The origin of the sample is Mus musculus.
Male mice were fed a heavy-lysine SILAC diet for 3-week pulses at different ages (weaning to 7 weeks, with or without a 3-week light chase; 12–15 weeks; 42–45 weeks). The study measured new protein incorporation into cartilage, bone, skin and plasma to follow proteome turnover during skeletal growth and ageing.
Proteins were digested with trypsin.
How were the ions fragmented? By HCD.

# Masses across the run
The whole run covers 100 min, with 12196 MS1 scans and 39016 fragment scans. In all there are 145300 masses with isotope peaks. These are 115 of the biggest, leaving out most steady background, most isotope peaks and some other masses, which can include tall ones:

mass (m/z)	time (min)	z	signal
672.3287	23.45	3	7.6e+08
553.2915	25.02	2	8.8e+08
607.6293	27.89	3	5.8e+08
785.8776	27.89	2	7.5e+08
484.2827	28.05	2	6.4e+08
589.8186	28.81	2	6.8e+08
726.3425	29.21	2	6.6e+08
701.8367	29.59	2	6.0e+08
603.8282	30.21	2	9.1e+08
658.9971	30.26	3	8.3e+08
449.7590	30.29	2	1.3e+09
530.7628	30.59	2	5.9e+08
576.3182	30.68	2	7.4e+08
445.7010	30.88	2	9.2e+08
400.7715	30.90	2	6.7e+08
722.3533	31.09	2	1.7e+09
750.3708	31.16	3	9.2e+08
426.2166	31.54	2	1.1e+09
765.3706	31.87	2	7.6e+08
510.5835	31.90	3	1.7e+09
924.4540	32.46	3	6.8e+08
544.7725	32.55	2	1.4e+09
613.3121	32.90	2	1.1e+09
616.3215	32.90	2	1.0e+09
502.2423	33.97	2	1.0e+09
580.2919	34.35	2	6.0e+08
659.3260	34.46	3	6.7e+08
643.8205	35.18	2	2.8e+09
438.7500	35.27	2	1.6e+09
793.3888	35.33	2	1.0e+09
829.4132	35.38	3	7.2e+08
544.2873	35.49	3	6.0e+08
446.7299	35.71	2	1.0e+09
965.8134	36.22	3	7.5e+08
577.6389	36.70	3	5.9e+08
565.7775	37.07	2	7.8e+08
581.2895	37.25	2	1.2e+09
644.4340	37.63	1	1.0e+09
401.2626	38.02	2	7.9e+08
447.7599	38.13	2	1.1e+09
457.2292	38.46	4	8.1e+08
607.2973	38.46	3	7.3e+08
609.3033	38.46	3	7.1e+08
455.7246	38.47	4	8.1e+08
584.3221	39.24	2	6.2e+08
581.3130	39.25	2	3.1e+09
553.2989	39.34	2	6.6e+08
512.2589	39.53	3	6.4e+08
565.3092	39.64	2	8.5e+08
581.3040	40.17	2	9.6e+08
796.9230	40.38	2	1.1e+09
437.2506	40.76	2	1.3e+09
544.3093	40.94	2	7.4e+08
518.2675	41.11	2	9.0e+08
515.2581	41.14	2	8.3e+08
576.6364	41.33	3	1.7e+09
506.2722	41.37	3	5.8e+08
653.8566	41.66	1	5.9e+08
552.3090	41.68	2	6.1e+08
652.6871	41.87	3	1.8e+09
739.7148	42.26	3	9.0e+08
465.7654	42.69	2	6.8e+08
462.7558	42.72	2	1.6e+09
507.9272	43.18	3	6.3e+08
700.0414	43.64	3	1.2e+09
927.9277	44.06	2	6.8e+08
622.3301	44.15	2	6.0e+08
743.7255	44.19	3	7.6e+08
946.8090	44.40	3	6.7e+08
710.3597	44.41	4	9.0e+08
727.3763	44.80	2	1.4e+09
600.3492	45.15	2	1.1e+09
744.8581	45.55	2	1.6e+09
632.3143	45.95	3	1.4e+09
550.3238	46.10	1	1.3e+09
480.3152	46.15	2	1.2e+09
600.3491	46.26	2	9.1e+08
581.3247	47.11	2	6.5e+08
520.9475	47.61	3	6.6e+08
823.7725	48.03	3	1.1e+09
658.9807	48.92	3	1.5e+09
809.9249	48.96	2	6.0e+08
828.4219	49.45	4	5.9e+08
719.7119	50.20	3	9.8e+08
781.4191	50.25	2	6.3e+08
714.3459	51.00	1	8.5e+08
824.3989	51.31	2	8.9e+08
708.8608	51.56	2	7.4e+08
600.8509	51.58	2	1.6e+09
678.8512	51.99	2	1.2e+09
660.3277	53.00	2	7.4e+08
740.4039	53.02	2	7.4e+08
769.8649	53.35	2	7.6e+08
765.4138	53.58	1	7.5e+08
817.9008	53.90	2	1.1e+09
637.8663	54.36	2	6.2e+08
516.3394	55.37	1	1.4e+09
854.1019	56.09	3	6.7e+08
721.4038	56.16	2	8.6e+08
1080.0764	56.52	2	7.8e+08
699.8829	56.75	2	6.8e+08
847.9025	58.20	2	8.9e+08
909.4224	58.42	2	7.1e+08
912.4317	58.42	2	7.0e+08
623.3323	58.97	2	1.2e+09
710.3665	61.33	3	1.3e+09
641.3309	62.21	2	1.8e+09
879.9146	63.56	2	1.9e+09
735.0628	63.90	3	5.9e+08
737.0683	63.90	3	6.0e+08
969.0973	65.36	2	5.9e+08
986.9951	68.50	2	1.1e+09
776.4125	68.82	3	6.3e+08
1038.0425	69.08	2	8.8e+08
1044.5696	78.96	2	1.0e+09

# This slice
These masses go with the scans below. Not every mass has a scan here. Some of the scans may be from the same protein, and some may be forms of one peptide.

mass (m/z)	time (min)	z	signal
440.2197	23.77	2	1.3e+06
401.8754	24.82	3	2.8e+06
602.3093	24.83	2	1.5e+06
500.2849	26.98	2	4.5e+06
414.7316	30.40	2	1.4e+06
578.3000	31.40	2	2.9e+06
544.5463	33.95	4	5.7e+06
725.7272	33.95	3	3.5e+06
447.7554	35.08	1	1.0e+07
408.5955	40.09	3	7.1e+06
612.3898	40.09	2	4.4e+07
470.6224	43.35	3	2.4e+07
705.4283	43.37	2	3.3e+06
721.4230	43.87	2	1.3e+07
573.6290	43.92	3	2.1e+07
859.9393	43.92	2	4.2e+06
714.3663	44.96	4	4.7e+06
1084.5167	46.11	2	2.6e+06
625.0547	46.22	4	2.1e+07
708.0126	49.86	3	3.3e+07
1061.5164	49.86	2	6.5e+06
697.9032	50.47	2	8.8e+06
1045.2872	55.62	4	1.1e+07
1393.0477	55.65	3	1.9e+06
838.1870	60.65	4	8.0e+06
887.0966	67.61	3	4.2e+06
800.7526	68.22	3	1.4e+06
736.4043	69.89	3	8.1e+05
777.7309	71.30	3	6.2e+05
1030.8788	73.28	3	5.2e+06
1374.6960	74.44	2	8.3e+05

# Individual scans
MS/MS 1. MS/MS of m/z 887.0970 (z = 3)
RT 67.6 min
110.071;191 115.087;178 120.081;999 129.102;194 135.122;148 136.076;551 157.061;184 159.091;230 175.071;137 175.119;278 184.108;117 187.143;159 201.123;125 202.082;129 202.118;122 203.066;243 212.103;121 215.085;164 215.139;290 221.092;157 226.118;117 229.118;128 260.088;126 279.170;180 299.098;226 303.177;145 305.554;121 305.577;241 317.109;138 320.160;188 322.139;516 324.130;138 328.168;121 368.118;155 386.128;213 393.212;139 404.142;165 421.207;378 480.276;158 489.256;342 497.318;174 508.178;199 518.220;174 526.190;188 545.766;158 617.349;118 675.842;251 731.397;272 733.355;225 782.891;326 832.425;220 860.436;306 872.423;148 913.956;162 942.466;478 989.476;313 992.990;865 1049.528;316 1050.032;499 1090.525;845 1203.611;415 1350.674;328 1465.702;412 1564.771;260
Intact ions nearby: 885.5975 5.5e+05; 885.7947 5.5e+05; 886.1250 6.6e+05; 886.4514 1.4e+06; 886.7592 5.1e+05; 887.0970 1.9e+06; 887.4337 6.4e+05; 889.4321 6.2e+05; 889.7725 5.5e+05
Fragment assignments: 120.081 -> Imm-F; 136.076 -> Imm-Y; 159.091 -> Imm-W; 175.071 -> a2+; 175.119 -> y1+; 187.143 -> internal-IT-CO; 202.082 -> internal-GGS; 203.066 -> b2+; 215.139 -> internal-IT; 221.092 -> internal-GY; 260.088 -> b3+; 299.098 -> b4-H2O+; 303.177 -> y2+; 317.109 -> b4+; 320.160 -> internal-GYV; 322.139 -> internal-TGY; 386.128 -> b5-H2O+; 404.142 -> b5+; 421.207 -> internal-TGYV; 489.256 -> y3+; 545.766 -> y8++; 617.349 -> y4+; 675.842 -> y10++; 731.397 -> y5+; 733.355 -> y11++; 782.891 -> y12++; 832.425 -> y13++; 860.436 -> y6+; 913.956 -> y14++; 942.466 -> y15++; 989.476 -> y7+; 992.990 -> y16++; 1049.528 -> y17++; 1050.032 -> y17++ 13C; 1090.525 -> y8+; 1203.611 -> y9+; 1350.674 -> y10+; 1465.702 -> y11+; 1564.771 -> y12+
Candidate sequences:
1. SDGGSRITGYVVDFLTEENKWQR as its M+2 isotope - 0.90
Source protein: Titin (Ttn, A2ASS6)

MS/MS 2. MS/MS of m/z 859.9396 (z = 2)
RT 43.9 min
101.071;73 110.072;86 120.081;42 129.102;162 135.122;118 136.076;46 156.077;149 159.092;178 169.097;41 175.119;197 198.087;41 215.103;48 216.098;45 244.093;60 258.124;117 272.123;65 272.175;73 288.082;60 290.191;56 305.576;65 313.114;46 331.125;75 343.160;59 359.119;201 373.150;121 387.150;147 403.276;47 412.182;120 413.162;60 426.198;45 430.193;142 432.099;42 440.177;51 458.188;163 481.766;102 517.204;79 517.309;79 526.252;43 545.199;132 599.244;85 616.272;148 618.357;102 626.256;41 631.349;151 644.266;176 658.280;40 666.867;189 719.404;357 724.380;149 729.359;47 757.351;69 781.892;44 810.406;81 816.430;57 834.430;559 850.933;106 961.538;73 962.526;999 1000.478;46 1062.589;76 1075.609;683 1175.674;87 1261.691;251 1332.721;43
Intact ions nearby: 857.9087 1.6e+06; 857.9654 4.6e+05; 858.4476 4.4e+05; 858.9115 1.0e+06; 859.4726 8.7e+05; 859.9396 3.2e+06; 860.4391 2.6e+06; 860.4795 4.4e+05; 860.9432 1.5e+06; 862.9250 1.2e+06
Fragment assignments: 129.102 -> a2+; 159.092 -> Imm-W; 175.119 -> y1+; 258.124 -> internal-AW; 272.123 -> b3+; 288.082 -> internal-GDD; 359.119 -> internal-GDDA; 373.150 -> internal-DAW; 387.150 -> b4+; 430.193 -> a5+; 440.177 -> b5-H2O+; 458.188 -> b5+; 481.766 -> y9++; 517.309 -> y5+; 616.272 -> a6+; 618.357 -> y6+; 626.256 -> b6-H2O+; 631.349 -> y11++; 644.266 -> b6+; 666.867 -> y12++; 719.404 -> y7+; 724.380 -> y13++; 729.359 -> a7+; 757.351 -> b7+; 781.892 -> y14++; 810.406 -> y15++; 834.430 -> y8+; 850.933 -> p-H2O++; 962.526 -> y9+; 1000.478 -> b9+; 1075.609 -> y10+; 1261.691 -> y11+; 1332.721 -> y12+
Candidate sequences:
1. VGDDAWIKDTTGTALR - 0.99
Source protein: Titin (Ttn, A2ASS6)

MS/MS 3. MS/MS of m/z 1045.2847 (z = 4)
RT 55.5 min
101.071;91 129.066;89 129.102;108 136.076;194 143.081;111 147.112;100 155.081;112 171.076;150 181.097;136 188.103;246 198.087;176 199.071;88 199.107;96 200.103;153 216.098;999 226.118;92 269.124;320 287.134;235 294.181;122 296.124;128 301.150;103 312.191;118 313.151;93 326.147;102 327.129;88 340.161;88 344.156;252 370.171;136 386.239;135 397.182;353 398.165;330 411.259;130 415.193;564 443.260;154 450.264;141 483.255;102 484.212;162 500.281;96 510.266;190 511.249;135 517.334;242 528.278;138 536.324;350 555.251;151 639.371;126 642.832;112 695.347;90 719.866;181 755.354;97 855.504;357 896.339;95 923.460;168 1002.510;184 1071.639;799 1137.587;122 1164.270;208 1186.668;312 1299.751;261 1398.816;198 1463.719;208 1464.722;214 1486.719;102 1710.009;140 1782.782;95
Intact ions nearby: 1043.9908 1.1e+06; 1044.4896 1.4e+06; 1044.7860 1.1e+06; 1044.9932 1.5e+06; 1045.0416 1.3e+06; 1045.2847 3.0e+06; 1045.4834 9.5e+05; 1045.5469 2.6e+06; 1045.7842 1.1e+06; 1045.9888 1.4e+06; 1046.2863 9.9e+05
Fragment assignments: 101.071 -> internal-AG-CO; 129.066 -> internal-AG; 129.102 -> y1-H2O+; 136.076 -> Imm-Y; 147.112 -> y1+; 181.097 -> internal-PT-H2O; 188.103 -> a2+; 198.087 -> b2-H2O+; 199.071 -> b2-NH3+; 199.107 -> internal-PT; 200.103 -> internal-AGA; 216.098 -> b2+; 269.124 -> b3-H2O+; 287.134 -> b3+; 294.181 -> internal-PTI-H2O; 301.150 -> internal-KDG; 312.191 -> internal-PTI; 326.147 -> b4-H2O+; 327.129 -> b4-NH3+; 344.156 -> b4+; 397.182 -> b5-H2O+; 398.165 -> b5-NH3+; 411.259 -> internal-PTIV; 415.193 -> b5+; 500.281 -> a6+; 510.266 -> b6-H2O+; 511.249 -> b6-NH3+; 517.334 -> y5+; 528.278 -> b6+; 536.324 -> y10++; 639.371 -> internal-PTIVLD; 855.504 -> y16++; 1071.639 -> y10+; 1164.270 -> y32+++; 1186.668 -> y11+; 1299.751 -> y12+; 1398.816 -> y13+; 1486.719 -> b29-H2O++; 1710.009 -> y16+
Candidate sequences:
1. NTAGAISAPSESTGTIIC(cam)KDEYEAPTIVLDPTIKDGLTVK as its M+2 isotope - 0.90
Source protein: Titin (Ttn, A2ASS6)

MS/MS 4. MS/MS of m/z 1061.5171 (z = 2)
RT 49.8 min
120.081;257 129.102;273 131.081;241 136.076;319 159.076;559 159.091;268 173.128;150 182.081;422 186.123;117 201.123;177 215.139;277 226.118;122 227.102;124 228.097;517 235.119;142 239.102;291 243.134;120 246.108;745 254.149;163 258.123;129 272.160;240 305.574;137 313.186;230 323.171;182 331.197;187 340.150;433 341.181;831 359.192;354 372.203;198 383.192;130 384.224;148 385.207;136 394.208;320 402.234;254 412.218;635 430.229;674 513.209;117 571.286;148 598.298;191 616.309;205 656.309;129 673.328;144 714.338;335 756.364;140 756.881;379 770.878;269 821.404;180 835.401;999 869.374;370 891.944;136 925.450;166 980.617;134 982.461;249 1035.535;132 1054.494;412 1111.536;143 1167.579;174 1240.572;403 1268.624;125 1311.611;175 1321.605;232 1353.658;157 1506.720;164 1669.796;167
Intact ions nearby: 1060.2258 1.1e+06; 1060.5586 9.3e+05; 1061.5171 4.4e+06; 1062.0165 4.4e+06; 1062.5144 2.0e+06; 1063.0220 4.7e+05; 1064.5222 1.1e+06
Fragment assignments: 131.081 -> a2+; 136.076 -> Imm-Y; 159.076 -> b2+; 159.091 -> Imm-W; 173.128 -> internal-SL-CO; 182.081 -> y1+; 186.123 -> internal-GK; 201.123 -> internal-SL; 215.139 -> internal-IT; 228.097 -> b3-H2O+; 235.119 -> internal-PH; 239.102 -> y2+; 243.134 -> internal-LE; 246.108 -> b3+; 254.149 -> internal-ASL-H2O; 258.123 -> internal-AW; 272.160 -> internal-ASL; 331.197 -> a4+; 340.150 -> y3+; 341.181 -> b4-H2O+; 359.192 -> b4+; 372.203 -> internal-WGK; 402.234 -> a5+; 412.218 -> b5-H2O+; 430.229 -> b5+; 513.209 -> internal-PHYD; 598.298 -> b6-H2O+; 616.309 -> b6+; 673.328 -> b7+; 714.338 -> b14++; 770.878 -> b15++; 835.401 -> b16++; 891.944 -> b17++; 1035.535 -> b10+; 1321.605 -> y12+; 1506.720 -> y14+; 1669.796 -> b16+
Candidate sequences:
1. SASLAWGKPHYDGGLEITGY - 0.99
Source protein: Titin (Ttn, A2ASS6)

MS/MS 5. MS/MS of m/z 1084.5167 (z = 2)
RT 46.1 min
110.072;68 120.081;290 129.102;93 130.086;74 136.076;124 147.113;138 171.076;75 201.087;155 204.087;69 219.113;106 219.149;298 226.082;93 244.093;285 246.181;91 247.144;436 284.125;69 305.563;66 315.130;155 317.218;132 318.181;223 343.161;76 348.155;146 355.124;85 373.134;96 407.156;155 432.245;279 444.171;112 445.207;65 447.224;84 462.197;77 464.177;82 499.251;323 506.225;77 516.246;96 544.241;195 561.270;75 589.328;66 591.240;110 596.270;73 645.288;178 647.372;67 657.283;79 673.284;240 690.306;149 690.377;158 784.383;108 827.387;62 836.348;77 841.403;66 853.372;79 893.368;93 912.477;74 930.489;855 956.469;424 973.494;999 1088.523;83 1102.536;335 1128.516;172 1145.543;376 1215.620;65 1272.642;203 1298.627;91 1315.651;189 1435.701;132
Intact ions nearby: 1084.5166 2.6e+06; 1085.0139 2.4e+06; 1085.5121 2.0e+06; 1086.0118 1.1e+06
Fragment assignments: 120.081 -> Imm-F; 129.102 -> y1-H2O+; 130.086 -> y1-NH3+; 136.076 -> Imm-Y; 147.113 -> y1+; 201.087 -> internal-AE; 219.113 -> internal-FA; 219.149 -> a2+; 226.082 -> internal-EN-H2O; 244.093 -> internal-EN; 246.181 -> y2+; 247.144 -> b2+; 284.125 -> internal-PGE; 315.130 -> internal-AEN; 317.218 -> y3+; 318.181 -> b3+; 343.161 -> internal-GIGD; 348.155 -> internal-FAE; 355.124 -> internal-ENE-H2O; 373.134 -> internal-ENE; 407.156 -> internal-NEY; 432.245 -> y4+; 444.171 -> internal-AENE; 445.207 -> internal-GETR(cit); 447.224 -> b4+; 462.197 -> internal-FAEN; 464.177 -> internal-NEYG; 544.241 -> b5-NH3+; 561.270 -> b5+; 589.328 -> y5+; 657.283 -> internal-PGETR(cit)D; 673.284 -> b6-NH3+; 690.306 -> b6+; 690.377 -> y6+; 836.348 -> b7-NH3+; 853.372 -> b7+; 893.368 -> b8-NH3+; 956.469 -> y9-NH3+; 973.494 -> y9+; 1088.523 -> y10+; 1128.516 -> y11-NH3+; 1145.543 -> y11+; 1298.627 -> y13-NH3+; 1315.651 -> y13+
Candidate sequences:
1. VFAENEYGIGDPGETR(cit)DAVK - 0.90
Source protein: Titin (Ttn, A2ASS6)

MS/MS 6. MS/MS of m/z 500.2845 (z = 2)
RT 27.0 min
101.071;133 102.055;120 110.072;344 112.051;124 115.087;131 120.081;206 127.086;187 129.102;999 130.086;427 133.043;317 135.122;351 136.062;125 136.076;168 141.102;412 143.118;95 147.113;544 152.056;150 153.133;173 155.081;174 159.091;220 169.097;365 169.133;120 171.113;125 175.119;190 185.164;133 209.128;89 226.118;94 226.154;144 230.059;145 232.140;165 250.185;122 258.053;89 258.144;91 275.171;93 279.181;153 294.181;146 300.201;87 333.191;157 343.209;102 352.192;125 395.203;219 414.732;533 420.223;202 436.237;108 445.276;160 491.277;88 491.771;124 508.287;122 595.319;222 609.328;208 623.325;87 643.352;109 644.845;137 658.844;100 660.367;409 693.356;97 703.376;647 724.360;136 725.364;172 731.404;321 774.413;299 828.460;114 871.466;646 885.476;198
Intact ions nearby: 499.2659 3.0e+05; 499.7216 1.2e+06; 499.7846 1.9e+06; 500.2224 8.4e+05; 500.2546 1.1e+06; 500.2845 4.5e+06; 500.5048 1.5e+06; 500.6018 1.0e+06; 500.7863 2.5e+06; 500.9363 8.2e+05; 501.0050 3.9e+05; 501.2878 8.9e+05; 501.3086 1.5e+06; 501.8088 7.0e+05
Fragment assignments: 129.102 -> y1-H2O+; 130.086 -> y1-NH3+; 147.113 -> y1+; 159.091 -> Imm-W; 209.128 -> b2-NH3+; 226.154 -> b2+; 279.181 -> b3-H2O+; 333.191 -> y2+; 352.192 -> y6++; 420.223 -> y3+; 436.237 -> y8++; 491.277 -> p-H2O++; 491.771 -> p-NH3++; 703.376 -> y6+; 774.413 -> y7+; 871.466 -> y8+
Candidate sequences:
1. KPAPSVSWK - 0.99
Source protein: Titin (Ttn, A2ASS6)

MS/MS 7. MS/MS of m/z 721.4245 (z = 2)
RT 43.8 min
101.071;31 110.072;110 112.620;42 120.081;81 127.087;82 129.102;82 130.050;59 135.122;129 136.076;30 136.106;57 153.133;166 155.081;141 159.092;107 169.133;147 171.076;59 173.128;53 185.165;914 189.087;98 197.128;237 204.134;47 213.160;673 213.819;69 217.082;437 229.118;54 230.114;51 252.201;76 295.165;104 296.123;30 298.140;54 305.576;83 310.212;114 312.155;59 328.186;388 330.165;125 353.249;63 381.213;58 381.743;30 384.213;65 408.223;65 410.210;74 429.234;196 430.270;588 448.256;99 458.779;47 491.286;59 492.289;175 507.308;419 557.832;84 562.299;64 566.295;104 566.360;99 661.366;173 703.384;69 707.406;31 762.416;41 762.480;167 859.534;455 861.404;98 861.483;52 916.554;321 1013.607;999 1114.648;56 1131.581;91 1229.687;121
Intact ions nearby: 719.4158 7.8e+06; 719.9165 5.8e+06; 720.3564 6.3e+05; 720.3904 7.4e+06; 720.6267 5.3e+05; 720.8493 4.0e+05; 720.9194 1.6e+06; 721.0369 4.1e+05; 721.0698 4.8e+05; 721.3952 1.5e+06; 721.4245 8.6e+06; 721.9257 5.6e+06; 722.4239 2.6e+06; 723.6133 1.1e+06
Fragment assignments: 127.087 -> internal-PG-CO; 135.122 -> y1-H2O+; 136.106 -> y1-NH3+; 153.133 -> y1+; 155.081 -> internal-PG; 169.133 -> internal-PV-CO; 185.165 -> a2+; 189.087 -> internal-DT-CO; 197.128 -> internal-PV; 213.160 -> b2+; 217.082 -> internal-DT; 229.118 -> internal-LD; 252.201 -> y2+; 312.155 -> internal-LDT-H2O; 328.186 -> b3+; 330.165 -> internal-LDT; 353.249 -> y3+; 381.743 -> y7++; 408.223 -> internal-PPVN; 429.234 -> b4+; 430.270 -> y8++; 448.256 -> internal-PGPPV; 458.779 -> y9++; 507.308 -> y10++; 557.832 -> y11++; 562.299 -> internal-PGPPVN; 566.360 -> y5+; 762.480 -> y7+; 859.534 -> y8+; 916.554 -> y9+; 1013.607 -> y10+; 1114.648 -> y11+; 1229.687 -> y12+
Candidate sequences:
1. VLDTPGPPVNVTVK(+6) - 0.99
Source protein: Titin (Ttn, A2ASS6)

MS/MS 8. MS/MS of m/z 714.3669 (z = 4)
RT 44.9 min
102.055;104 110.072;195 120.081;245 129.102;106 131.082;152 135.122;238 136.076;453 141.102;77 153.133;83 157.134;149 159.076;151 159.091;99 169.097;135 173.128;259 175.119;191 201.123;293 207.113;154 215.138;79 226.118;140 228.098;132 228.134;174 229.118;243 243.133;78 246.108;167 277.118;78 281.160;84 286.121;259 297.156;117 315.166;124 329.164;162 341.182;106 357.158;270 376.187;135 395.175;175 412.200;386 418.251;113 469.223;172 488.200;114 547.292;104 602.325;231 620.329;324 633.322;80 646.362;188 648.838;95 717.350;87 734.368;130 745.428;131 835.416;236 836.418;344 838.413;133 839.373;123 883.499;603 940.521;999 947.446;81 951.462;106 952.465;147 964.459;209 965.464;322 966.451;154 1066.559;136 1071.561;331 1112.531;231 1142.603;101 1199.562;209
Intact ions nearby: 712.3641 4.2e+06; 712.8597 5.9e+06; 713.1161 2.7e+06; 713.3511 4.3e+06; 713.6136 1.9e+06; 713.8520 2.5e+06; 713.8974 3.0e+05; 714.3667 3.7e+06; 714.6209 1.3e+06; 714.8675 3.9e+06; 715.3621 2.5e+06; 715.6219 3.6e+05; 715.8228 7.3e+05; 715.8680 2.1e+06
Fragment assignments: 102.055 -> Imm-E; 110.072 -> Imm-H; 131.082 -> a2+; 135.122 -> y1-H2O+; 136.076 -> Imm-Y; 153.133 -> y1+; 159.076 -> b2+; 159.091 -> Imm-W; 228.098 -> b3-H2O+; 228.134 -> internal-GGL; 246.108 -> b3+; 341.182 -> b4-H2O+; 418.251 -> y3+; 547.292 -> y4+; 646.362 -> y5+; 717.350 -> b14++; 745.428 -> y6+; 838.413 -> b16++; 1066.559 -> y9+
Candidate sequences:
1. SASLAWGK(+6)PHYDGGLEITGYVVEHQK(+6) - 0.90
Source protein: Titin (Ttn, A2ASS6)

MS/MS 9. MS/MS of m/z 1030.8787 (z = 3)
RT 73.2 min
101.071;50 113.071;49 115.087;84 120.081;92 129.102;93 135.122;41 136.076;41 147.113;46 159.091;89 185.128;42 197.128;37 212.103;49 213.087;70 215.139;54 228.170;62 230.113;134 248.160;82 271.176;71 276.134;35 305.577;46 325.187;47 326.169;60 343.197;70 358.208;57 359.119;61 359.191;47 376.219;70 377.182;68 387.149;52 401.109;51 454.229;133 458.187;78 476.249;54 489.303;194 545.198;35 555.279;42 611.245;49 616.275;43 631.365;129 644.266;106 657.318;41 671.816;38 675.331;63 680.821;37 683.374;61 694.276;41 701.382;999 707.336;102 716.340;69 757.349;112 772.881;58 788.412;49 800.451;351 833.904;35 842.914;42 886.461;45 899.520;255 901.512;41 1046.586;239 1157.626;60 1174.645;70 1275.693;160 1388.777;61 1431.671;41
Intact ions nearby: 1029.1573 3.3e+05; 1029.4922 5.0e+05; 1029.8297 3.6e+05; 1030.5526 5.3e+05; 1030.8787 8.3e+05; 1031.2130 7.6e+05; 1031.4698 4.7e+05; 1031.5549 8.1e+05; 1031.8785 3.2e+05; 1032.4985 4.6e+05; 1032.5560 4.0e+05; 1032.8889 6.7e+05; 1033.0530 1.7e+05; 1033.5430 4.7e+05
Fragment assignments: 101.071 -> Imm-Q; 120.081 -> Imm-F; 129.102 -> a2+; 147.113 -> y1+; 159.091 -> Imm-W; 185.128 -> internal-AL; 197.128 -> internal-VP; 212.103 -> internal-TQ-H2O; 213.087 -> internal-PD; 215.139 -> internal-IT; 230.113 -> internal-TQ; 248.160 -> y2+; 276.134 -> internal-QF; 325.187 -> internal-ITQ-H2O; 326.169 -> internal-PDL; 343.197 -> internal-ITQ; 358.208 -> y3-H2O+; 359.119 -> internal-GDDA; 359.191 -> y3-NH3+; 376.219 -> y3+; 377.182 -> internal-TQF; 387.149 -> b4+; 454.229 -> internal-PDLQ; 458.187 -> b5+; 476.249 -> internal-TQFV; 489.303 -> y4+; 555.279 -> internal-PDLQT; 616.275 -> a6+; 644.266 -> b6+; 671.816 -> b13-H2O++; 680.821 -> b13++; 683.374 -> y6-H2O+; 701.382 -> y6+; 707.336 -> b14-H2O++; 716.340 -> b14++; 757.349 -> b7+; 772.881 -> b15++; 800.451 -> y7+; 899.520 -> y8+; 1046.586 -> y9+; 1157.626 -> y10-NH3+; 1174.645 -> y10+; 1275.693 -> y11+; 1388.777 -> y12+; 1431.671 -> b14+
Candidate sequences:
1. VGDDAWIKDTTGTALRITQFVVPDLQTK as its M+2 isotope - 0.90
Source protein: Titin (Ttn, A2ASS6)

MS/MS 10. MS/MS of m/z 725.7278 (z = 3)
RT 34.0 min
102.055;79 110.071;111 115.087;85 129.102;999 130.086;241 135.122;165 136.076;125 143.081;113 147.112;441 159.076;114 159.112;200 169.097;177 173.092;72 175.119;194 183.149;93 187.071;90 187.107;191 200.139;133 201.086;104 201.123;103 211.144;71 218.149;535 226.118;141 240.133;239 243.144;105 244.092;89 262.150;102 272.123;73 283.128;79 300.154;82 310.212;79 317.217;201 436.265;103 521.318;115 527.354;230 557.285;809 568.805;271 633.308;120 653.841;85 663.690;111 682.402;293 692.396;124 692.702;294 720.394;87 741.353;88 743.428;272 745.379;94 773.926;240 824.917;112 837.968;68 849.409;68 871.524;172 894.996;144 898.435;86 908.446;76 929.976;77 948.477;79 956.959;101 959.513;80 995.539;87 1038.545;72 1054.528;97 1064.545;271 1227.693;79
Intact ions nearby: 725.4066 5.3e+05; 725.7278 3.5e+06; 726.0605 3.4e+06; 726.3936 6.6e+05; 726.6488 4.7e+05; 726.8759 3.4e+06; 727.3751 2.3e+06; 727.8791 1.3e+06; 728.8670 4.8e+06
Fragment assignments: 102.055 -> Imm-E; 129.102 -> y1-H2O+; 130.086 -> y1-NH3+; 136.076 -> Imm-Y; 147.112 -> y1+; 159.076 -> internal-SA; 159.112 -> y3++; 169.097 -> b2-H2O+; 173.092 -> internal-AE-CO; 183.149 -> internal-PI-CO; 187.071 -> internal-GE; 187.107 -> b2+; 200.139 -> y2-H2O+; 201.086 -> internal-AE; 201.123 -> y2-NH3+; 211.144 -> internal-PI; 218.149 -> y2+; 240.133 -> b3-H2O+; 243.144 -> internal-NK; 244.092 -> internal-EN; 300.154 -> internal-EGL; 310.212 -> internal-PIV; 317.217 -> y3+; 436.265 -> y8++; 521.318 -> y10++; 527.354 -> y5+; 663.690 -> y19+++; 692.396 -> y14++; 692.702 -> y20+++; 743.428 -> y7+; 773.926 -> y15++; 824.917 -> b16++; 837.968 -> y16++; 849.409 -> b8+; 871.524 -> y8+; 894.996 -> y17++; 929.976 -> b18++; 948.477 -> b9+; 959.513 -> y18++; 1038.545 -> y20++; 1227.693 -> y12+
Candidate sequences:
1. VSAENKYGVGEGLKSEPIVAK - 0.99
Source protein: Titin (Ttn, A2ASS6)

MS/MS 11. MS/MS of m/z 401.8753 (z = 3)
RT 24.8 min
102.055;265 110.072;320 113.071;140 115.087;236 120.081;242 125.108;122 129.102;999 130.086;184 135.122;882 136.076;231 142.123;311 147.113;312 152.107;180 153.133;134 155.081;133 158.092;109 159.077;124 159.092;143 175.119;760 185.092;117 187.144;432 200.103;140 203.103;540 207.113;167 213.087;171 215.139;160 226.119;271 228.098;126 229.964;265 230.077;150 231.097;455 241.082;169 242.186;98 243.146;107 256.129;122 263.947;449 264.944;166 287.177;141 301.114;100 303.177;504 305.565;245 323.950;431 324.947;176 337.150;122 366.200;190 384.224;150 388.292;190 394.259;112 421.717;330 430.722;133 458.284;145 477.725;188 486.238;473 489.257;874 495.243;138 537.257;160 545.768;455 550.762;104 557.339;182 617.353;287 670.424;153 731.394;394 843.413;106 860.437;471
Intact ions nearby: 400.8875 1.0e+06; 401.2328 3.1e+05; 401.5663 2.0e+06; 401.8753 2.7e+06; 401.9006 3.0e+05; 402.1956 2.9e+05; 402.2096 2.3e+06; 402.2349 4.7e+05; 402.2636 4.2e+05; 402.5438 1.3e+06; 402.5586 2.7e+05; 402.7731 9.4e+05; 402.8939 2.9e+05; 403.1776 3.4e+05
Fragment assignments: 102.055 -> Imm-E; 158.092 -> y1-NH3+; 159.092 -> Imm-W; 175.119 -> y1+; 187.144 -> a2+; 215.139 -> b2+; 303.177 -> y2+; 366.200 -> y5++; 421.717 -> y6-H2O++; 430.722 -> y6++; 486.238 -> y7-H2O++; 489.257 -> y3+; 495.243 -> y7++; 537.257 -> y8-NH3++; 545.768 -> y8++; 617.353 -> y4+; 731.394 -> y5+; 843.413 -> y6-NH3+; 860.437 -> y6+
Candidate sequences:
1. LTEENKWQR - 0.99
Source protein: Titin (Ttn, A2ASS6)

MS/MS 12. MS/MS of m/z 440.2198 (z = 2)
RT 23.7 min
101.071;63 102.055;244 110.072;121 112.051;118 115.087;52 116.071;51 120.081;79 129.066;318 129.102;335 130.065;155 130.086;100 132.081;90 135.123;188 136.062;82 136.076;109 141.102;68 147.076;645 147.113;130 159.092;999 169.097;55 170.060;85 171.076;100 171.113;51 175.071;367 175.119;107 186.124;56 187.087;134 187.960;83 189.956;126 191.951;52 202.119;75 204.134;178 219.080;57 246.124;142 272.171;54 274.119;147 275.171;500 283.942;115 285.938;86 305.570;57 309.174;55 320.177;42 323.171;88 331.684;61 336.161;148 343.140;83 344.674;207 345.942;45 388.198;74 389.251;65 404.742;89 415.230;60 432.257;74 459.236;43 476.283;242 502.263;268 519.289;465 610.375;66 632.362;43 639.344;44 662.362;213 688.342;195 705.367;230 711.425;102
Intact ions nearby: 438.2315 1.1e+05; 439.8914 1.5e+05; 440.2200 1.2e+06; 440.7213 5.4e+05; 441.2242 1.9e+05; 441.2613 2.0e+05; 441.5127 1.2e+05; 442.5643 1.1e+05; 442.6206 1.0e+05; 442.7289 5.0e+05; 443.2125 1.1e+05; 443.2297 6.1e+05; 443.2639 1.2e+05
Fragment assignments: 101.071 -> internal-AG-CO; 129.066 -> internal-AG; 129.102 -> y1-H2O+; 130.086 -> y1-NH3+; 147.076 -> a2+; 147.113 -> y1+; 159.092 -> Imm-W; 175.071 -> b2+; 186.124 -> y2-H2O+; 204.134 -> y2+; 246.124 -> internal-SW-CO; 274.119 -> internal-SW; 275.171 -> y3+; 343.140 -> b3-H2O+; 344.674 -> y6-NH3++; 415.230 -> y4-NH3+; 432.257 -> y4+; 502.263 -> y5-NH3+; 519.289 -> y5+; 688.342 -> y6-NH3+; 705.367 -> y6+
Candidate sequences:
1. SSWSR(cit)AGK - 0.90
Source protein: Titin (Ttn, A2ASS6)

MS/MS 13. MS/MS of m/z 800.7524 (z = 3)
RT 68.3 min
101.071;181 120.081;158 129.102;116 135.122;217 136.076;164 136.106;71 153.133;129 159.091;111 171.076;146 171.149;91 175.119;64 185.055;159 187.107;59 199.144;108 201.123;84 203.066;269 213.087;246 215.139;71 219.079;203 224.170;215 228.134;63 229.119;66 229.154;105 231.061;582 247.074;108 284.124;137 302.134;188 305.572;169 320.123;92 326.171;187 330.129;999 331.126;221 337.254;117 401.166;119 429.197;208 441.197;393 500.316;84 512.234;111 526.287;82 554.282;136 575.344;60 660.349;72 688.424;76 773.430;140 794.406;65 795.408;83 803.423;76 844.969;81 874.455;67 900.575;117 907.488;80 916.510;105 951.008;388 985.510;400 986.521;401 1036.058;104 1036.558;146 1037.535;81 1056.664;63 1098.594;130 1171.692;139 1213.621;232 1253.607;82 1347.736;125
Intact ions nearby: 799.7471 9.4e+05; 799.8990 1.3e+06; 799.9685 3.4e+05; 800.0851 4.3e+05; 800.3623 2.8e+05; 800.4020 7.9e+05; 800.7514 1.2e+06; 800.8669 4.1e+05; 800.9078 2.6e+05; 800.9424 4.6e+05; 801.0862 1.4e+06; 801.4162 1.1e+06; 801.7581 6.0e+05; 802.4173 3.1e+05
Fragment assignments: 135.122 -> y1-H2O+; 136.076 -> Imm-Y; 136.106 -> y1-NH3+; 153.133 -> y1+; 171.149 -> internal-VV-CO; 199.144 -> internal-VV; 201.123 -> internal-DL-CO; 203.066 -> a2+; 213.087 -> internal-PD; 224.170 -> y2+; 229.119 -> internal-DL; 231.061 -> b2+; 284.124 -> internal-APD; 302.134 -> a3+; 326.171 -> internal-PDL; 330.129 -> b3+; 337.254 -> y3+; 429.197 -> b4+; 441.197 -> internal-PDLD; 500.316 -> y4+; 554.282 -> internal-PDLDL; 660.349 -> y5+; 773.430 -> y6+; 844.969 -> y14++; 951.008 -> y16++; 985.510 -> y8+; 986.521 -> y17++; 1036.058 -> y18++; 1036.558 -> y18++ 13C; 1098.594 -> y9+; 1213.621 -> y10+; 1347.736 -> y11+
Candidate sequences:
1. DDVVAPDLDLK(+6)DLPDLC(cam)YLAK(+6) - 0.99
Source protein: Titin (Ttn, A2ASS6)

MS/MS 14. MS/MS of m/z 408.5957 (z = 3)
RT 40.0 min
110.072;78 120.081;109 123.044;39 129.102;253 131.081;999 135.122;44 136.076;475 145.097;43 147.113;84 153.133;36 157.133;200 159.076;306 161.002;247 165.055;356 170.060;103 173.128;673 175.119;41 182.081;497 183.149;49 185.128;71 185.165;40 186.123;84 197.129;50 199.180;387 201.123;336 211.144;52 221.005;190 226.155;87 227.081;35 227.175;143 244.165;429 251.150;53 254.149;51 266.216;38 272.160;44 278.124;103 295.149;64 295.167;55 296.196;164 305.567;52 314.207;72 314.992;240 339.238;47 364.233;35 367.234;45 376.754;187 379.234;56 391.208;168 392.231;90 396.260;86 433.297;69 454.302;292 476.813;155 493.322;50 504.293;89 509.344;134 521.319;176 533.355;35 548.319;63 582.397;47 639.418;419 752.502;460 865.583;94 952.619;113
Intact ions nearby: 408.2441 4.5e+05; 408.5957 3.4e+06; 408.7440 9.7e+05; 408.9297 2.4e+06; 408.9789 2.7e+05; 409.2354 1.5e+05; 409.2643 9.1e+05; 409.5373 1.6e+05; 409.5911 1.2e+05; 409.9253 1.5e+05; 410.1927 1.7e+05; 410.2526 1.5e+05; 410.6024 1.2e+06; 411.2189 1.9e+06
Fragment assignments: 129.102 -> y1-H2O+; 131.081 -> a2+; 147.113 -> y1+; 159.076 -> b2+; 226.155 -> y2-H2O+; 244.165 -> y2+; 254.149 -> b3-H2O+; 272.160 -> b3+; 296.196 -> internal-ISI-H2O; 314.207 -> internal-ISI; 339.238 -> y3-H2O+; 376.754 -> y7++; 396.260 -> internal-LGKP; 433.297 -> y8++; 454.302 -> y4+; 476.813 -> y9++; 533.355 -> y10++; 582.397 -> y5+; 639.418 -> y6+; 752.502 -> y7+; 865.583 -> y8+; 952.619 -> y9+
Candidate sequences:
1. SAISILGKPLPK - 0.99
Source protein: Titin (Ttn, A2ASS6)

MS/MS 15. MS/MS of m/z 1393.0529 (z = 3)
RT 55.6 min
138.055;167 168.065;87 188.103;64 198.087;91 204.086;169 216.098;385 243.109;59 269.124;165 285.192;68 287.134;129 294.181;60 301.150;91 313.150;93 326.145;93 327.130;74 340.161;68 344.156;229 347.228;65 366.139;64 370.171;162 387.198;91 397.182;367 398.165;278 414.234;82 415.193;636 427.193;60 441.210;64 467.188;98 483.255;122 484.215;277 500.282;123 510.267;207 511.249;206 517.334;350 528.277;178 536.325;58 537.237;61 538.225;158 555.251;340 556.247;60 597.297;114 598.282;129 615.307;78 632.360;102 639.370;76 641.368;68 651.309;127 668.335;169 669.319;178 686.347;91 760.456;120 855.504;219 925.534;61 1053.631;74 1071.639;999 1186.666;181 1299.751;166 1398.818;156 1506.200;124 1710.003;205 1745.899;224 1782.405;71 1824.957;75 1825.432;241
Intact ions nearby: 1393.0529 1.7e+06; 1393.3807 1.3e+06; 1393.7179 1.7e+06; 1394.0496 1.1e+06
Fragment assignments: 188.103 -> a2+; 198.087 -> b2-H2O+; 216.098 -> b2+; 269.124 -> b3-H2O+; 287.134 -> b3+; 301.150 -> internal-KDG; 326.145 -> b4-H2O+; 327.130 -> b4-NH3+; 344.156 -> b4+; 347.228 -> y3+; 387.198 -> a5+; 397.182 -> b5-H2O+; 398.165 -> b5-NH3+; 414.234 -> internal-IKDG; 415.193 -> b5+; 500.282 -> a6+; 510.267 -> b6-H2O+; 511.249 -> b6-NH3+; 517.334 -> y5+; 528.277 -> b6+; 536.325 -> y10++; 597.297 -> b7-H2O+; 598.282 -> b7-NH3+; 615.307 -> b7+; 632.360 -> y6+; 639.370 -> internal-PTIVLD; 641.368 -> y12-H2O++; 668.335 -> b8-H2O+; 669.319 -> b8-NH3+; 686.347 -> b8+; 760.456 -> y7+; 855.504 -> y16++; 1053.631 -> y10-H2O+; 1071.639 -> y10+; 1186.666 -> y11+; 1299.751 -> y12+; 1398.818 -> y13+; 1710.003 -> y16+; 1745.899 -> y32++
Candidate sequences:
1. NTAGAISAPSESTGTIIC(cam)KDEYEAPTIVLDPTIKDGLTVK as its M+1 isotope - 0.90
Source protein: Titin (Ttn, A2ASS6)

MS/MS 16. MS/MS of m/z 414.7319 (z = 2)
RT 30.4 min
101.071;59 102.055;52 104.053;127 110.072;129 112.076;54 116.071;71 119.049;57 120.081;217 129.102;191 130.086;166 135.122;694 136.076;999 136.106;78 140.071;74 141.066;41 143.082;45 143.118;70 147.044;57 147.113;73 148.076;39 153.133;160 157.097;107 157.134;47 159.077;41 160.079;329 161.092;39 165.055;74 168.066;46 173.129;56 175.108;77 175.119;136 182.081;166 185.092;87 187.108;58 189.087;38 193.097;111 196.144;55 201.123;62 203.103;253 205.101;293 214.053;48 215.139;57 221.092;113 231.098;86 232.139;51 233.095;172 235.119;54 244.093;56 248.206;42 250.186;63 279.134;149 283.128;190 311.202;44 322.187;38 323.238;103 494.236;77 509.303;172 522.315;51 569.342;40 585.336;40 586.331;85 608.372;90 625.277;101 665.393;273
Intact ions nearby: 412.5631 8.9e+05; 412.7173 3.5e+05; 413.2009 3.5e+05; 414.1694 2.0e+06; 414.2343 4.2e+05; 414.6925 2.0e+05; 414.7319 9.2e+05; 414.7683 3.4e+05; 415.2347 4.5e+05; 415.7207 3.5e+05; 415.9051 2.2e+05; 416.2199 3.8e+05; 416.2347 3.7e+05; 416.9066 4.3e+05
Fragment assignments: 102.055 -> Imm-E; 135.122 -> y1-H2O+; 136.076 -> Imm-Y; 136.106 -> y1-NH3+; 153.133 -> y1+; 193.097 -> a2+; 221.092 -> b2+; 244.093 -> internal-GEG; 248.206 -> y2-H2O+; 323.238 -> y3+; 509.303 -> y5+; 608.372 -> y6+; 665.393 -> y7+
Candidate sequences:
1. YGVGEGLK(+6) - 0.99
Source protein: Titin (Ttn, A2ASS6)

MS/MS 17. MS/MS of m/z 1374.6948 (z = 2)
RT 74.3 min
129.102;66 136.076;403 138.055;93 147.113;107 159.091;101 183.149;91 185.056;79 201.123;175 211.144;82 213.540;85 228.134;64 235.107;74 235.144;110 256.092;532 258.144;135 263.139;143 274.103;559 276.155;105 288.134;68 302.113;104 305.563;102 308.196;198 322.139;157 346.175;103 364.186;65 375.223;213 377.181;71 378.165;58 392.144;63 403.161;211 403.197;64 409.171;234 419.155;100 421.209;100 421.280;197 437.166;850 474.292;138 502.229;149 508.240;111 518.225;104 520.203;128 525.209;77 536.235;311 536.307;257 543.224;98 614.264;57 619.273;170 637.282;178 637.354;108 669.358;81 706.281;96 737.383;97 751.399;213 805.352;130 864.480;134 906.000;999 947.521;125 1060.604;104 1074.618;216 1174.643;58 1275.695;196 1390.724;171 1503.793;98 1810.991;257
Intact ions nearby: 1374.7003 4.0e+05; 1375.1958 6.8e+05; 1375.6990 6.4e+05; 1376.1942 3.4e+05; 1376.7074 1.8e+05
Fragment assignments: 129.102 -> y1-H2O+; 136.076 -> Imm-Y; 147.113 -> y1+; 159.091 -> Imm-W; 183.149 -> internal-PI-CO; 185.056 -> b2-H2O+; 201.123 -> internal-VT; 211.144 -> internal-PI; 228.134 -> internal-IN; 235.107 -> internal-AY; 235.144 -> internal-YV-CO; 256.092 -> b3-H2O+; 258.144 -> y2-H2O+; 263.139 -> internal-YV; 274.103 -> b3+; 276.155 -> y2+; 288.134 -> internal-TW; 302.113 -> internal-WD; 308.196 -> internal-PPI; 322.139 -> internal-SAY; 346.175 -> internal-YVT-H2O; 364.186 -> internal-YVT; 375.223 -> y3+; 377.181 -> internal-NYV; 403.161 -> internal-TWD; 409.171 -> a4+; 419.155 -> b4-H2O+; 421.209 -> internal-SAYV; 421.280 -> internal-PPII; 437.166 -> b4+; 474.292 -> y4+; 502.229 -> internal-VTWD; 508.240 -> a5+; 518.225 -> b5-H2O+; 536.235 -> b5+; 536.307 -> internal-PPIID; 619.273 -> b6-H2O+; 637.282 -> b6+; 637.354 -> y5+; 751.399 -> y6+; 805.352 -> b7-H2O+; 864.480 -> y7+; 906.000 -> y17++; 1074.618 -> y9+; 1275.695 -> y12+; 1390.724 -> y13+; 1503.793 -> y14+; 1810.991 -> y17+
Candidate sequences:
1. DSAYVTWDPPIIDGGSPIINYVVEK - 0.99
Source protein: Titin (Ttn, A2ASS6)

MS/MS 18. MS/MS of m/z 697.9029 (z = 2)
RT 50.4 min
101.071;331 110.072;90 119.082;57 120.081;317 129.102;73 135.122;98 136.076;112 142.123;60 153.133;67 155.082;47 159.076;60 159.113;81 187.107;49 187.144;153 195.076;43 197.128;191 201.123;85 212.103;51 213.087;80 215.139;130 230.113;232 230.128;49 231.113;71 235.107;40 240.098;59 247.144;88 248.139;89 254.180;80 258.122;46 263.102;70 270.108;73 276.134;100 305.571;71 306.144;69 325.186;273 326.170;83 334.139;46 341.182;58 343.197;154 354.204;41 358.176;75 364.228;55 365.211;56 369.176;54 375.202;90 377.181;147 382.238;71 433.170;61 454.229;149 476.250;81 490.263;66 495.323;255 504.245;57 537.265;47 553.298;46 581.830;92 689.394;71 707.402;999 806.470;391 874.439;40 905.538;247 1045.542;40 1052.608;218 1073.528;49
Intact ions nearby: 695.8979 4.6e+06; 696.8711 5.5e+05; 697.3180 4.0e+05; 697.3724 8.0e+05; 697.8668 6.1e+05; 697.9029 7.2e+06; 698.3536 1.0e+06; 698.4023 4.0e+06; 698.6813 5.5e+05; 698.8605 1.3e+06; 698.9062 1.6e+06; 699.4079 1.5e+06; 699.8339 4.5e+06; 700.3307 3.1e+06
Fragment assignments: 101.071 -> Imm-Q; 120.081 -> Imm-F; 135.122 -> y1-H2O+; 153.133 -> y1+; 187.144 -> a2+; 197.128 -> b2-H2O+; 212.103 -> internal-TQ-H2O; 213.087 -> internal-PD; 215.139 -> b2+; 230.113 -> internal-TQ; 247.144 -> internal-FV; 248.139 -> internal-QF-CO; 254.180 -> y2+; 276.134 -> internal-QF; 325.186 -> b3-H2O+; 326.170 -> b3-NH3+; 343.197 -> b3+; 354.204 -> y6++; 364.228 -> y3-H2O+; 365.211 -> y3-NH3+; 375.202 -> internal-QFV; 377.181 -> internal-TQF; 382.238 -> y3+; 454.229 -> internal-PDLQ; 476.250 -> internal-TQFV; 490.263 -> b4+; 495.323 -> y4+; 581.830 -> y10-H2O++; 689.394 -> p-NH3++; 707.402 -> y6+; 806.470 -> y7+; 905.538 -> y8+; 1052.608 -> y9+
Candidate sequences:
1. ITQFVVPDLQTK(+6) - 0.99
Source protein: Titin (Ttn, A2ASS6)

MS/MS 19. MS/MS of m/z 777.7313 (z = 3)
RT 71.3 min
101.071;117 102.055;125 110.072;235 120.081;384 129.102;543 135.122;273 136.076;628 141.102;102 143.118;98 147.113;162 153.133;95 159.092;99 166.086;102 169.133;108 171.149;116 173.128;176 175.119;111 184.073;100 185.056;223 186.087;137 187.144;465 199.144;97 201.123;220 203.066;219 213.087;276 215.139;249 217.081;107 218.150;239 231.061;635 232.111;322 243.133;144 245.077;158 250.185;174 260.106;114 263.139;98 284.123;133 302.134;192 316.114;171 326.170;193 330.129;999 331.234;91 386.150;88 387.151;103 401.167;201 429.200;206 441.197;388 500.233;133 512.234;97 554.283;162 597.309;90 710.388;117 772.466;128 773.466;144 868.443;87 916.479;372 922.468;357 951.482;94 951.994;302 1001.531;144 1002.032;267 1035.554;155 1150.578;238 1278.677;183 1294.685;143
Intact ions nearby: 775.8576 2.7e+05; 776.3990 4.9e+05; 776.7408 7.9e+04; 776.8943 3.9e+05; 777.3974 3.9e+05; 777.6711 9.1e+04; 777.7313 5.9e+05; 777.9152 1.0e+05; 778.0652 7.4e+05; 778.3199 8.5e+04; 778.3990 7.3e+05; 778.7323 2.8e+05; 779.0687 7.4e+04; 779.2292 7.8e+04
Against scan 13, this peptide measures about 69.06 Da lighter. Recurring here: that scan's b2+, b3+ and b4+. Shifted by that mass, divided by the ion's charge: scan 13's y11+ to 1278.677, y16++ to 916.479, y17++ to 951.994, y18++ to 1001.531.
Fragment assignments: 129.102 -> y1-H2O+; 136.076 -> Imm-Y; 147.113 -> y1+; 171.149 -> internal-VV-CO; 199.144 -> internal-VV; 201.123 -> y2-NH3+; 203.066 -> a2+; 213.087 -> internal-PD; 218.150 -> y2+; 231.061 -> b2+; 284.123 -> internal-APD; 302.134 -> a3+; 326.170 -> internal-PDL; 330.129 -> b3+; 331.234 -> y3+; 429.200 -> b4+; 441.197 -> internal-PDLD; 500.233 -> b5+; 554.283 -> internal-PDLDL; 597.309 -> y5+; 710.388 -> y6+; 916.479 -> y16++; 922.468 -> y8+; 951.994 -> y17++; 1001.531 -> y18++; 1002.032 -> y18++ 13C; 1035.554 -> y9+; 1150.578 -> y10+; 1278.677 -> y11+
Candidate sequences:
1. DDVVAPDLDLKDLPDLCYLAK - 0.99
Source protein: Titin (Ttn, A2ASS6)

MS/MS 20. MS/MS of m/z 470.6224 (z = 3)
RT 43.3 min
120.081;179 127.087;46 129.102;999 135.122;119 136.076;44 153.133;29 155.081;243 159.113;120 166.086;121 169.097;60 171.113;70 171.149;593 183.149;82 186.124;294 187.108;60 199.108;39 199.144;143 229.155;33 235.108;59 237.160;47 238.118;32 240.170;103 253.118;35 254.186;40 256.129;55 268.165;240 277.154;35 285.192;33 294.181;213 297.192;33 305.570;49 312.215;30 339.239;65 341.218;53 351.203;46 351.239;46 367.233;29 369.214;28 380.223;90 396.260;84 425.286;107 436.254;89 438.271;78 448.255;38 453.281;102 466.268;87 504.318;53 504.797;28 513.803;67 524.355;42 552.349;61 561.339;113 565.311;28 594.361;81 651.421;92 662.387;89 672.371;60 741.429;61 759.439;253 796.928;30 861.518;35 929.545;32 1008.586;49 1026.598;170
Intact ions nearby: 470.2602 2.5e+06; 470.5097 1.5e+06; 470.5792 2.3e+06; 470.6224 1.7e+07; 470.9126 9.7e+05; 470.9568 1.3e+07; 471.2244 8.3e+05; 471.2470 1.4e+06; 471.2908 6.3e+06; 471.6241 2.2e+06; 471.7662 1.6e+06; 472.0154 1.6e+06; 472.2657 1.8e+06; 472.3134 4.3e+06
Fragment assignments: 120.081 -> Imm-F; 166.086 -> y1+; 171.149 -> a2+; 199.144 -> b2+; 238.118 -> internal-PTG-H2O; 256.129 -> internal-PTG; 268.165 -> internal-PGI; 277.154 -> y2-NH3+; 285.192 -> internal-VGK; 294.181 -> y2+; 339.239 -> internal-PIK; 367.233 -> b4-NH3+; 369.214 -> internal-GIPT; 380.223 -> y7++; 396.260 -> internal-KPGI; 466.268 -> internal-PGIPT; 504.318 -> y4+; 504.797 -> y10-H2O++; 513.803 -> y10++; 561.339 -> y5+; 594.361 -> internal-PTGPIK; 651.421 -> b7+; 662.387 -> y6+; 741.429 -> y7-H2O+; 759.439 -> y7+; 929.545 -> y9+; 1008.586 -> y10-H2O+; 1026.598 -> y10+
Candidate sequences:
1. VVGKPGIPTGPIKF - 0.99
Source protein: Titin (Ttn, A2ASS6)

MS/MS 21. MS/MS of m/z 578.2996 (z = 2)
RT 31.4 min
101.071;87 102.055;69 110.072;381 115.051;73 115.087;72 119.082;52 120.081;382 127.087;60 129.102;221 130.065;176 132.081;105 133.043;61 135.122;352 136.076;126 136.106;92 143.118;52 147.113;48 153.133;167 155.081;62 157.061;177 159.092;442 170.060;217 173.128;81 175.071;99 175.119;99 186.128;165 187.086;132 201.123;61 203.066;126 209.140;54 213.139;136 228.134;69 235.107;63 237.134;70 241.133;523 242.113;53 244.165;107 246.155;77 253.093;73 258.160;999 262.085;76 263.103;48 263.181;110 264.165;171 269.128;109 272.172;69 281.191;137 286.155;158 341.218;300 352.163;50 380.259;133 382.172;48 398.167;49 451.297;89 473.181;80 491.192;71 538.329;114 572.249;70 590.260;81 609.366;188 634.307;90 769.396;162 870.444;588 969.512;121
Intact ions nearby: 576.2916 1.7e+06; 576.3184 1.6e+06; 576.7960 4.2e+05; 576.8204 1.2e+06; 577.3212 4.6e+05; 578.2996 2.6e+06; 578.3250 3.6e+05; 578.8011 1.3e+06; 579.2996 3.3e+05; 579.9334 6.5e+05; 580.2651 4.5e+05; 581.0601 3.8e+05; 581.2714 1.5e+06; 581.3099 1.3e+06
Fragment assignments: 101.071 -> Imm-Q; 133.043 -> Imm-C(cam); 135.122 -> y1-H2O+; 136.106 -> y1-NH3+; 153.133 -> y1+; 159.092 -> Imm-W; 258.160 -> a2+; 263.181 -> y2-H2O+; 264.165 -> y2-NH3+; 281.191 -> y2+; 286.155 -> b2+; 380.259 -> y3+; 451.297 -> y4+; 538.329 -> y5+; 609.366 -> y6+; 769.396 -> y7+; 870.444 -> y8+; 969.512 -> y9+
Candidate sequences:
1. WVTC(cam)ASAVQK(+6) - 0.99
Source protein: Titin (Ttn, A2ASS6)

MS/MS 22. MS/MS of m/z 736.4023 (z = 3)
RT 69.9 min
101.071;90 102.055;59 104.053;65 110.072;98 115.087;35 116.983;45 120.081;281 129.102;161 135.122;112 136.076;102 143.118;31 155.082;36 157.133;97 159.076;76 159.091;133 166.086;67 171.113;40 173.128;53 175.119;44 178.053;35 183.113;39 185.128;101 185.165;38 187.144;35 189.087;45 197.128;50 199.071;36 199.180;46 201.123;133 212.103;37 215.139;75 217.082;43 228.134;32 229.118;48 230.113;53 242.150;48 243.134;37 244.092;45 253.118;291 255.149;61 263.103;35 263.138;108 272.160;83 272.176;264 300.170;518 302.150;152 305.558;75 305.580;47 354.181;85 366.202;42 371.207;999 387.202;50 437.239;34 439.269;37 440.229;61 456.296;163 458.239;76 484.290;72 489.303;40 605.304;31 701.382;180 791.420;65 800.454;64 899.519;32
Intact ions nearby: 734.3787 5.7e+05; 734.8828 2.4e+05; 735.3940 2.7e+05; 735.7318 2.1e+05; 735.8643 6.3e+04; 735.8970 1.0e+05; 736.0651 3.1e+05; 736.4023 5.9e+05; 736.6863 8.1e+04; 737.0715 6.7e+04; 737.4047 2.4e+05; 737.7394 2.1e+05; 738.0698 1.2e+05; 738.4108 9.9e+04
Fragment assignments: 101.071 -> Imm-Q; 120.081 -> Imm-F; 129.102 -> y1-H2O+; 189.087 -> a2+; 199.071 -> b2-H2O+; 217.082 -> b2+; 489.303 -> y4+; 701.382 -> y6+; 800.454 -> y7+; 899.519 -> y8+
Candidate sequences:
1. DTTGTALRITQFVVPDLQTK as its M+3 isotope - 0.70
2. DTTGTALRITQ(deam)FVVPDLQTK as its M+2 isotope - 0.10
3. other - 0.20
Deamidation and a 13C precursor both add about 1 Da.
Source protein: Titin (Ttn, A2ASS6), if the peptide is right

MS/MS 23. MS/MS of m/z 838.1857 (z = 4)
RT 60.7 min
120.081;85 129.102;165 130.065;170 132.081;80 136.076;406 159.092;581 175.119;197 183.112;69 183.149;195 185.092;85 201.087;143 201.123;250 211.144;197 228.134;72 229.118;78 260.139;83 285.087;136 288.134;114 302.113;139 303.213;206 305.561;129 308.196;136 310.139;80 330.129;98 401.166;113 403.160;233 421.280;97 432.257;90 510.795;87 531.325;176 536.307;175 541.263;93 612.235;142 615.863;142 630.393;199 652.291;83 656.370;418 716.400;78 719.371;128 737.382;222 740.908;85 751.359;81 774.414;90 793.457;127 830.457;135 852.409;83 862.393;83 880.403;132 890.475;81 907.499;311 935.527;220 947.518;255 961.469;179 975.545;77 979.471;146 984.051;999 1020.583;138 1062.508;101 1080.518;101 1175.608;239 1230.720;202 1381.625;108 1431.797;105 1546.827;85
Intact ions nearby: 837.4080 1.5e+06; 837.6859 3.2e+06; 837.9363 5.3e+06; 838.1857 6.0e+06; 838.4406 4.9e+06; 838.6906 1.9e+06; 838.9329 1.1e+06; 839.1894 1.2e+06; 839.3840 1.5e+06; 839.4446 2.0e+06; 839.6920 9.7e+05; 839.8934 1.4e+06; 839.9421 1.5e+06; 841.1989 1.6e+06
Fragment assignments: 136.076 -> Imm-Y; 159.092 -> Imm-W; 175.119 -> y1+; 183.149 -> internal-PI-CO; 185.092 -> internal-SP; 201.123 -> a2+; 211.144 -> internal-PI; 228.134 -> internal-IN; 229.118 -> b2+; 260.139 -> internal-TW-CO; 288.134 -> internal-TW; 302.113 -> internal-WD; 303.213 -> y2+; 308.196 -> internal-PPI; 310.139 -> internal-DPP; 403.160 -> internal-TWD; 421.280 -> internal-PPII; 432.257 -> y3+; 510.795 -> y8++; 531.325 -> y4+; 536.307 -> internal-PPIID; 541.263 -> b5-H2O+; 615.863 -> y10++; 630.393 -> y5+; 656.370 -> y18+++; 716.400 -> y13++; 793.457 -> y6+; 830.457 -> y15++; 852.409 -> a8+; 862.393 -> b8-H2O+; 880.403 -> b8+; 890.475 -> y7-NH3+; 907.499 -> y7+; 935.527 -> y17++; 961.469 -> b9-H2O+; 975.545 -> y18-NH3++; 979.471 -> b9+; 984.051 -> y18++; 1020.583 -> y8+; 1062.508 -> b10-H2O+; 1080.518 -> b10+; 1230.720 -> y10+; 1381.625 -> b12+; 1431.797 -> y13+; 1546.827 -> y14+
Candidate sequences:
1. EVSKDSAYVTWDPPIIDGGSPIINYVVEKR as its M+2 isotope - 0.99
Source protein: Titin (Ttn, A2ASS6)

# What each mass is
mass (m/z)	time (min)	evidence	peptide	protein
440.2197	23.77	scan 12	SSWSR(cit)AGK	Ttn
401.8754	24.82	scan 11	LTEENKWQR	Ttn
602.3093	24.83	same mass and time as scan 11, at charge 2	LTEENKWQR	Ttn
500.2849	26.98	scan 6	KPAPSVSWK	Ttn
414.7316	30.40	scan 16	YGVGEGLK(+6)	Ttn
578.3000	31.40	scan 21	WVTC(cam)ASAVQK(+6)	Ttn
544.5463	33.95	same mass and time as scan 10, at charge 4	VSAENKYGVGEGLKSEPIVAK	Ttn
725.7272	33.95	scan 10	VSAENKYGVGEGLKSEPIVAK	Ttn
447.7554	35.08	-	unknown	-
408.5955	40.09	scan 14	SAISILGKPLPK	Ttn
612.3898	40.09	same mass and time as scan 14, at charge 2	SAISILGKPLPK	Ttn
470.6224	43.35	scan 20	VVGKPGIPTGPIKF	Ttn
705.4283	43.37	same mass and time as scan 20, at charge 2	VVGKPGIPTGPIKF	Ttn
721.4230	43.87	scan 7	VLDTPGPPVNVTVK(+6)	Ttn
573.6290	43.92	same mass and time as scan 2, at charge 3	VGDDAWIKDTTGTALR	Ttn
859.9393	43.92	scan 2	VGDDAWIKDTTGTALR	Ttn
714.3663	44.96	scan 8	SASLAWGK(+6)PHYDGGLEITGYVVEHQK(+6)	Ttn
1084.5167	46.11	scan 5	VFAENEYGIGDPGETR(cit)DAVK	Ttn
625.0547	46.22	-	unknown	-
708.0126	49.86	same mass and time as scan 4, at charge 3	SASLAWGKPHYDGGLEITGY	Ttn
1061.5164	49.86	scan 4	SASLAWGKPHYDGGLEITGY	Ttn
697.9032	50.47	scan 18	ITQFVVPDLQTK(+6)	Ttn
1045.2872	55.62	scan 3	NTAGAISAPSESTGTIIC(cam)KDEYEAPTIVLDPTIKDGLTVK as its M+2 isotope	Ttn
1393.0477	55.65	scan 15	NTAGAISAPSESTGTIIC(cam)KDEYEAPTIVLDPTIKDGLTVK as its M+1 isotope	Ttn
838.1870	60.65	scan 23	EVSKDSAYVTWDPPIIDGGSPIINYVVEKR as its M+2 isotope	Ttn
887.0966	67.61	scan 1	SDGGSRITGYVVDFLTEENKWQR as its M+2 isotope	Ttn
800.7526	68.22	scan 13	DDVVAPDLDLK(+6)DLPDLC(cam)YLAK(+6)	Ttn
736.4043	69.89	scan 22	DTTGTALRITQFVVPDLQTK as its M+3 isotope (uncertain)	Ttn, if the peptide is right
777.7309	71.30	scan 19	DDVVAPDLDLKDLPDLCYLAK	Ttn
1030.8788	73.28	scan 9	VGDDAWIKDTTGTALRITQFVVPDLQTK as its M+2 isotope	Ttn
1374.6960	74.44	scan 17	DSAYVTWDPPIIDGGSPIINYVVEK	Ttn

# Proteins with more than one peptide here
- Scans 1, 2, 3, 4, 5, 6, 7, 8, 9, 10, 11, 12, 13, 14, 15, 16, 17, 18, 19, 20, 21 and 23: 20 peptides of Titin (Ttn, A2ASS6). These scans cover residues 21572-21615, 21649-21668, 21698-21720, 21764-21784, 21798-21806, 21861-21874, 21912-21921, 21939-21959, 22141-22180, 22188-22207 and 22477-22530 of its 35213 residues. Scan 22 may belong here too.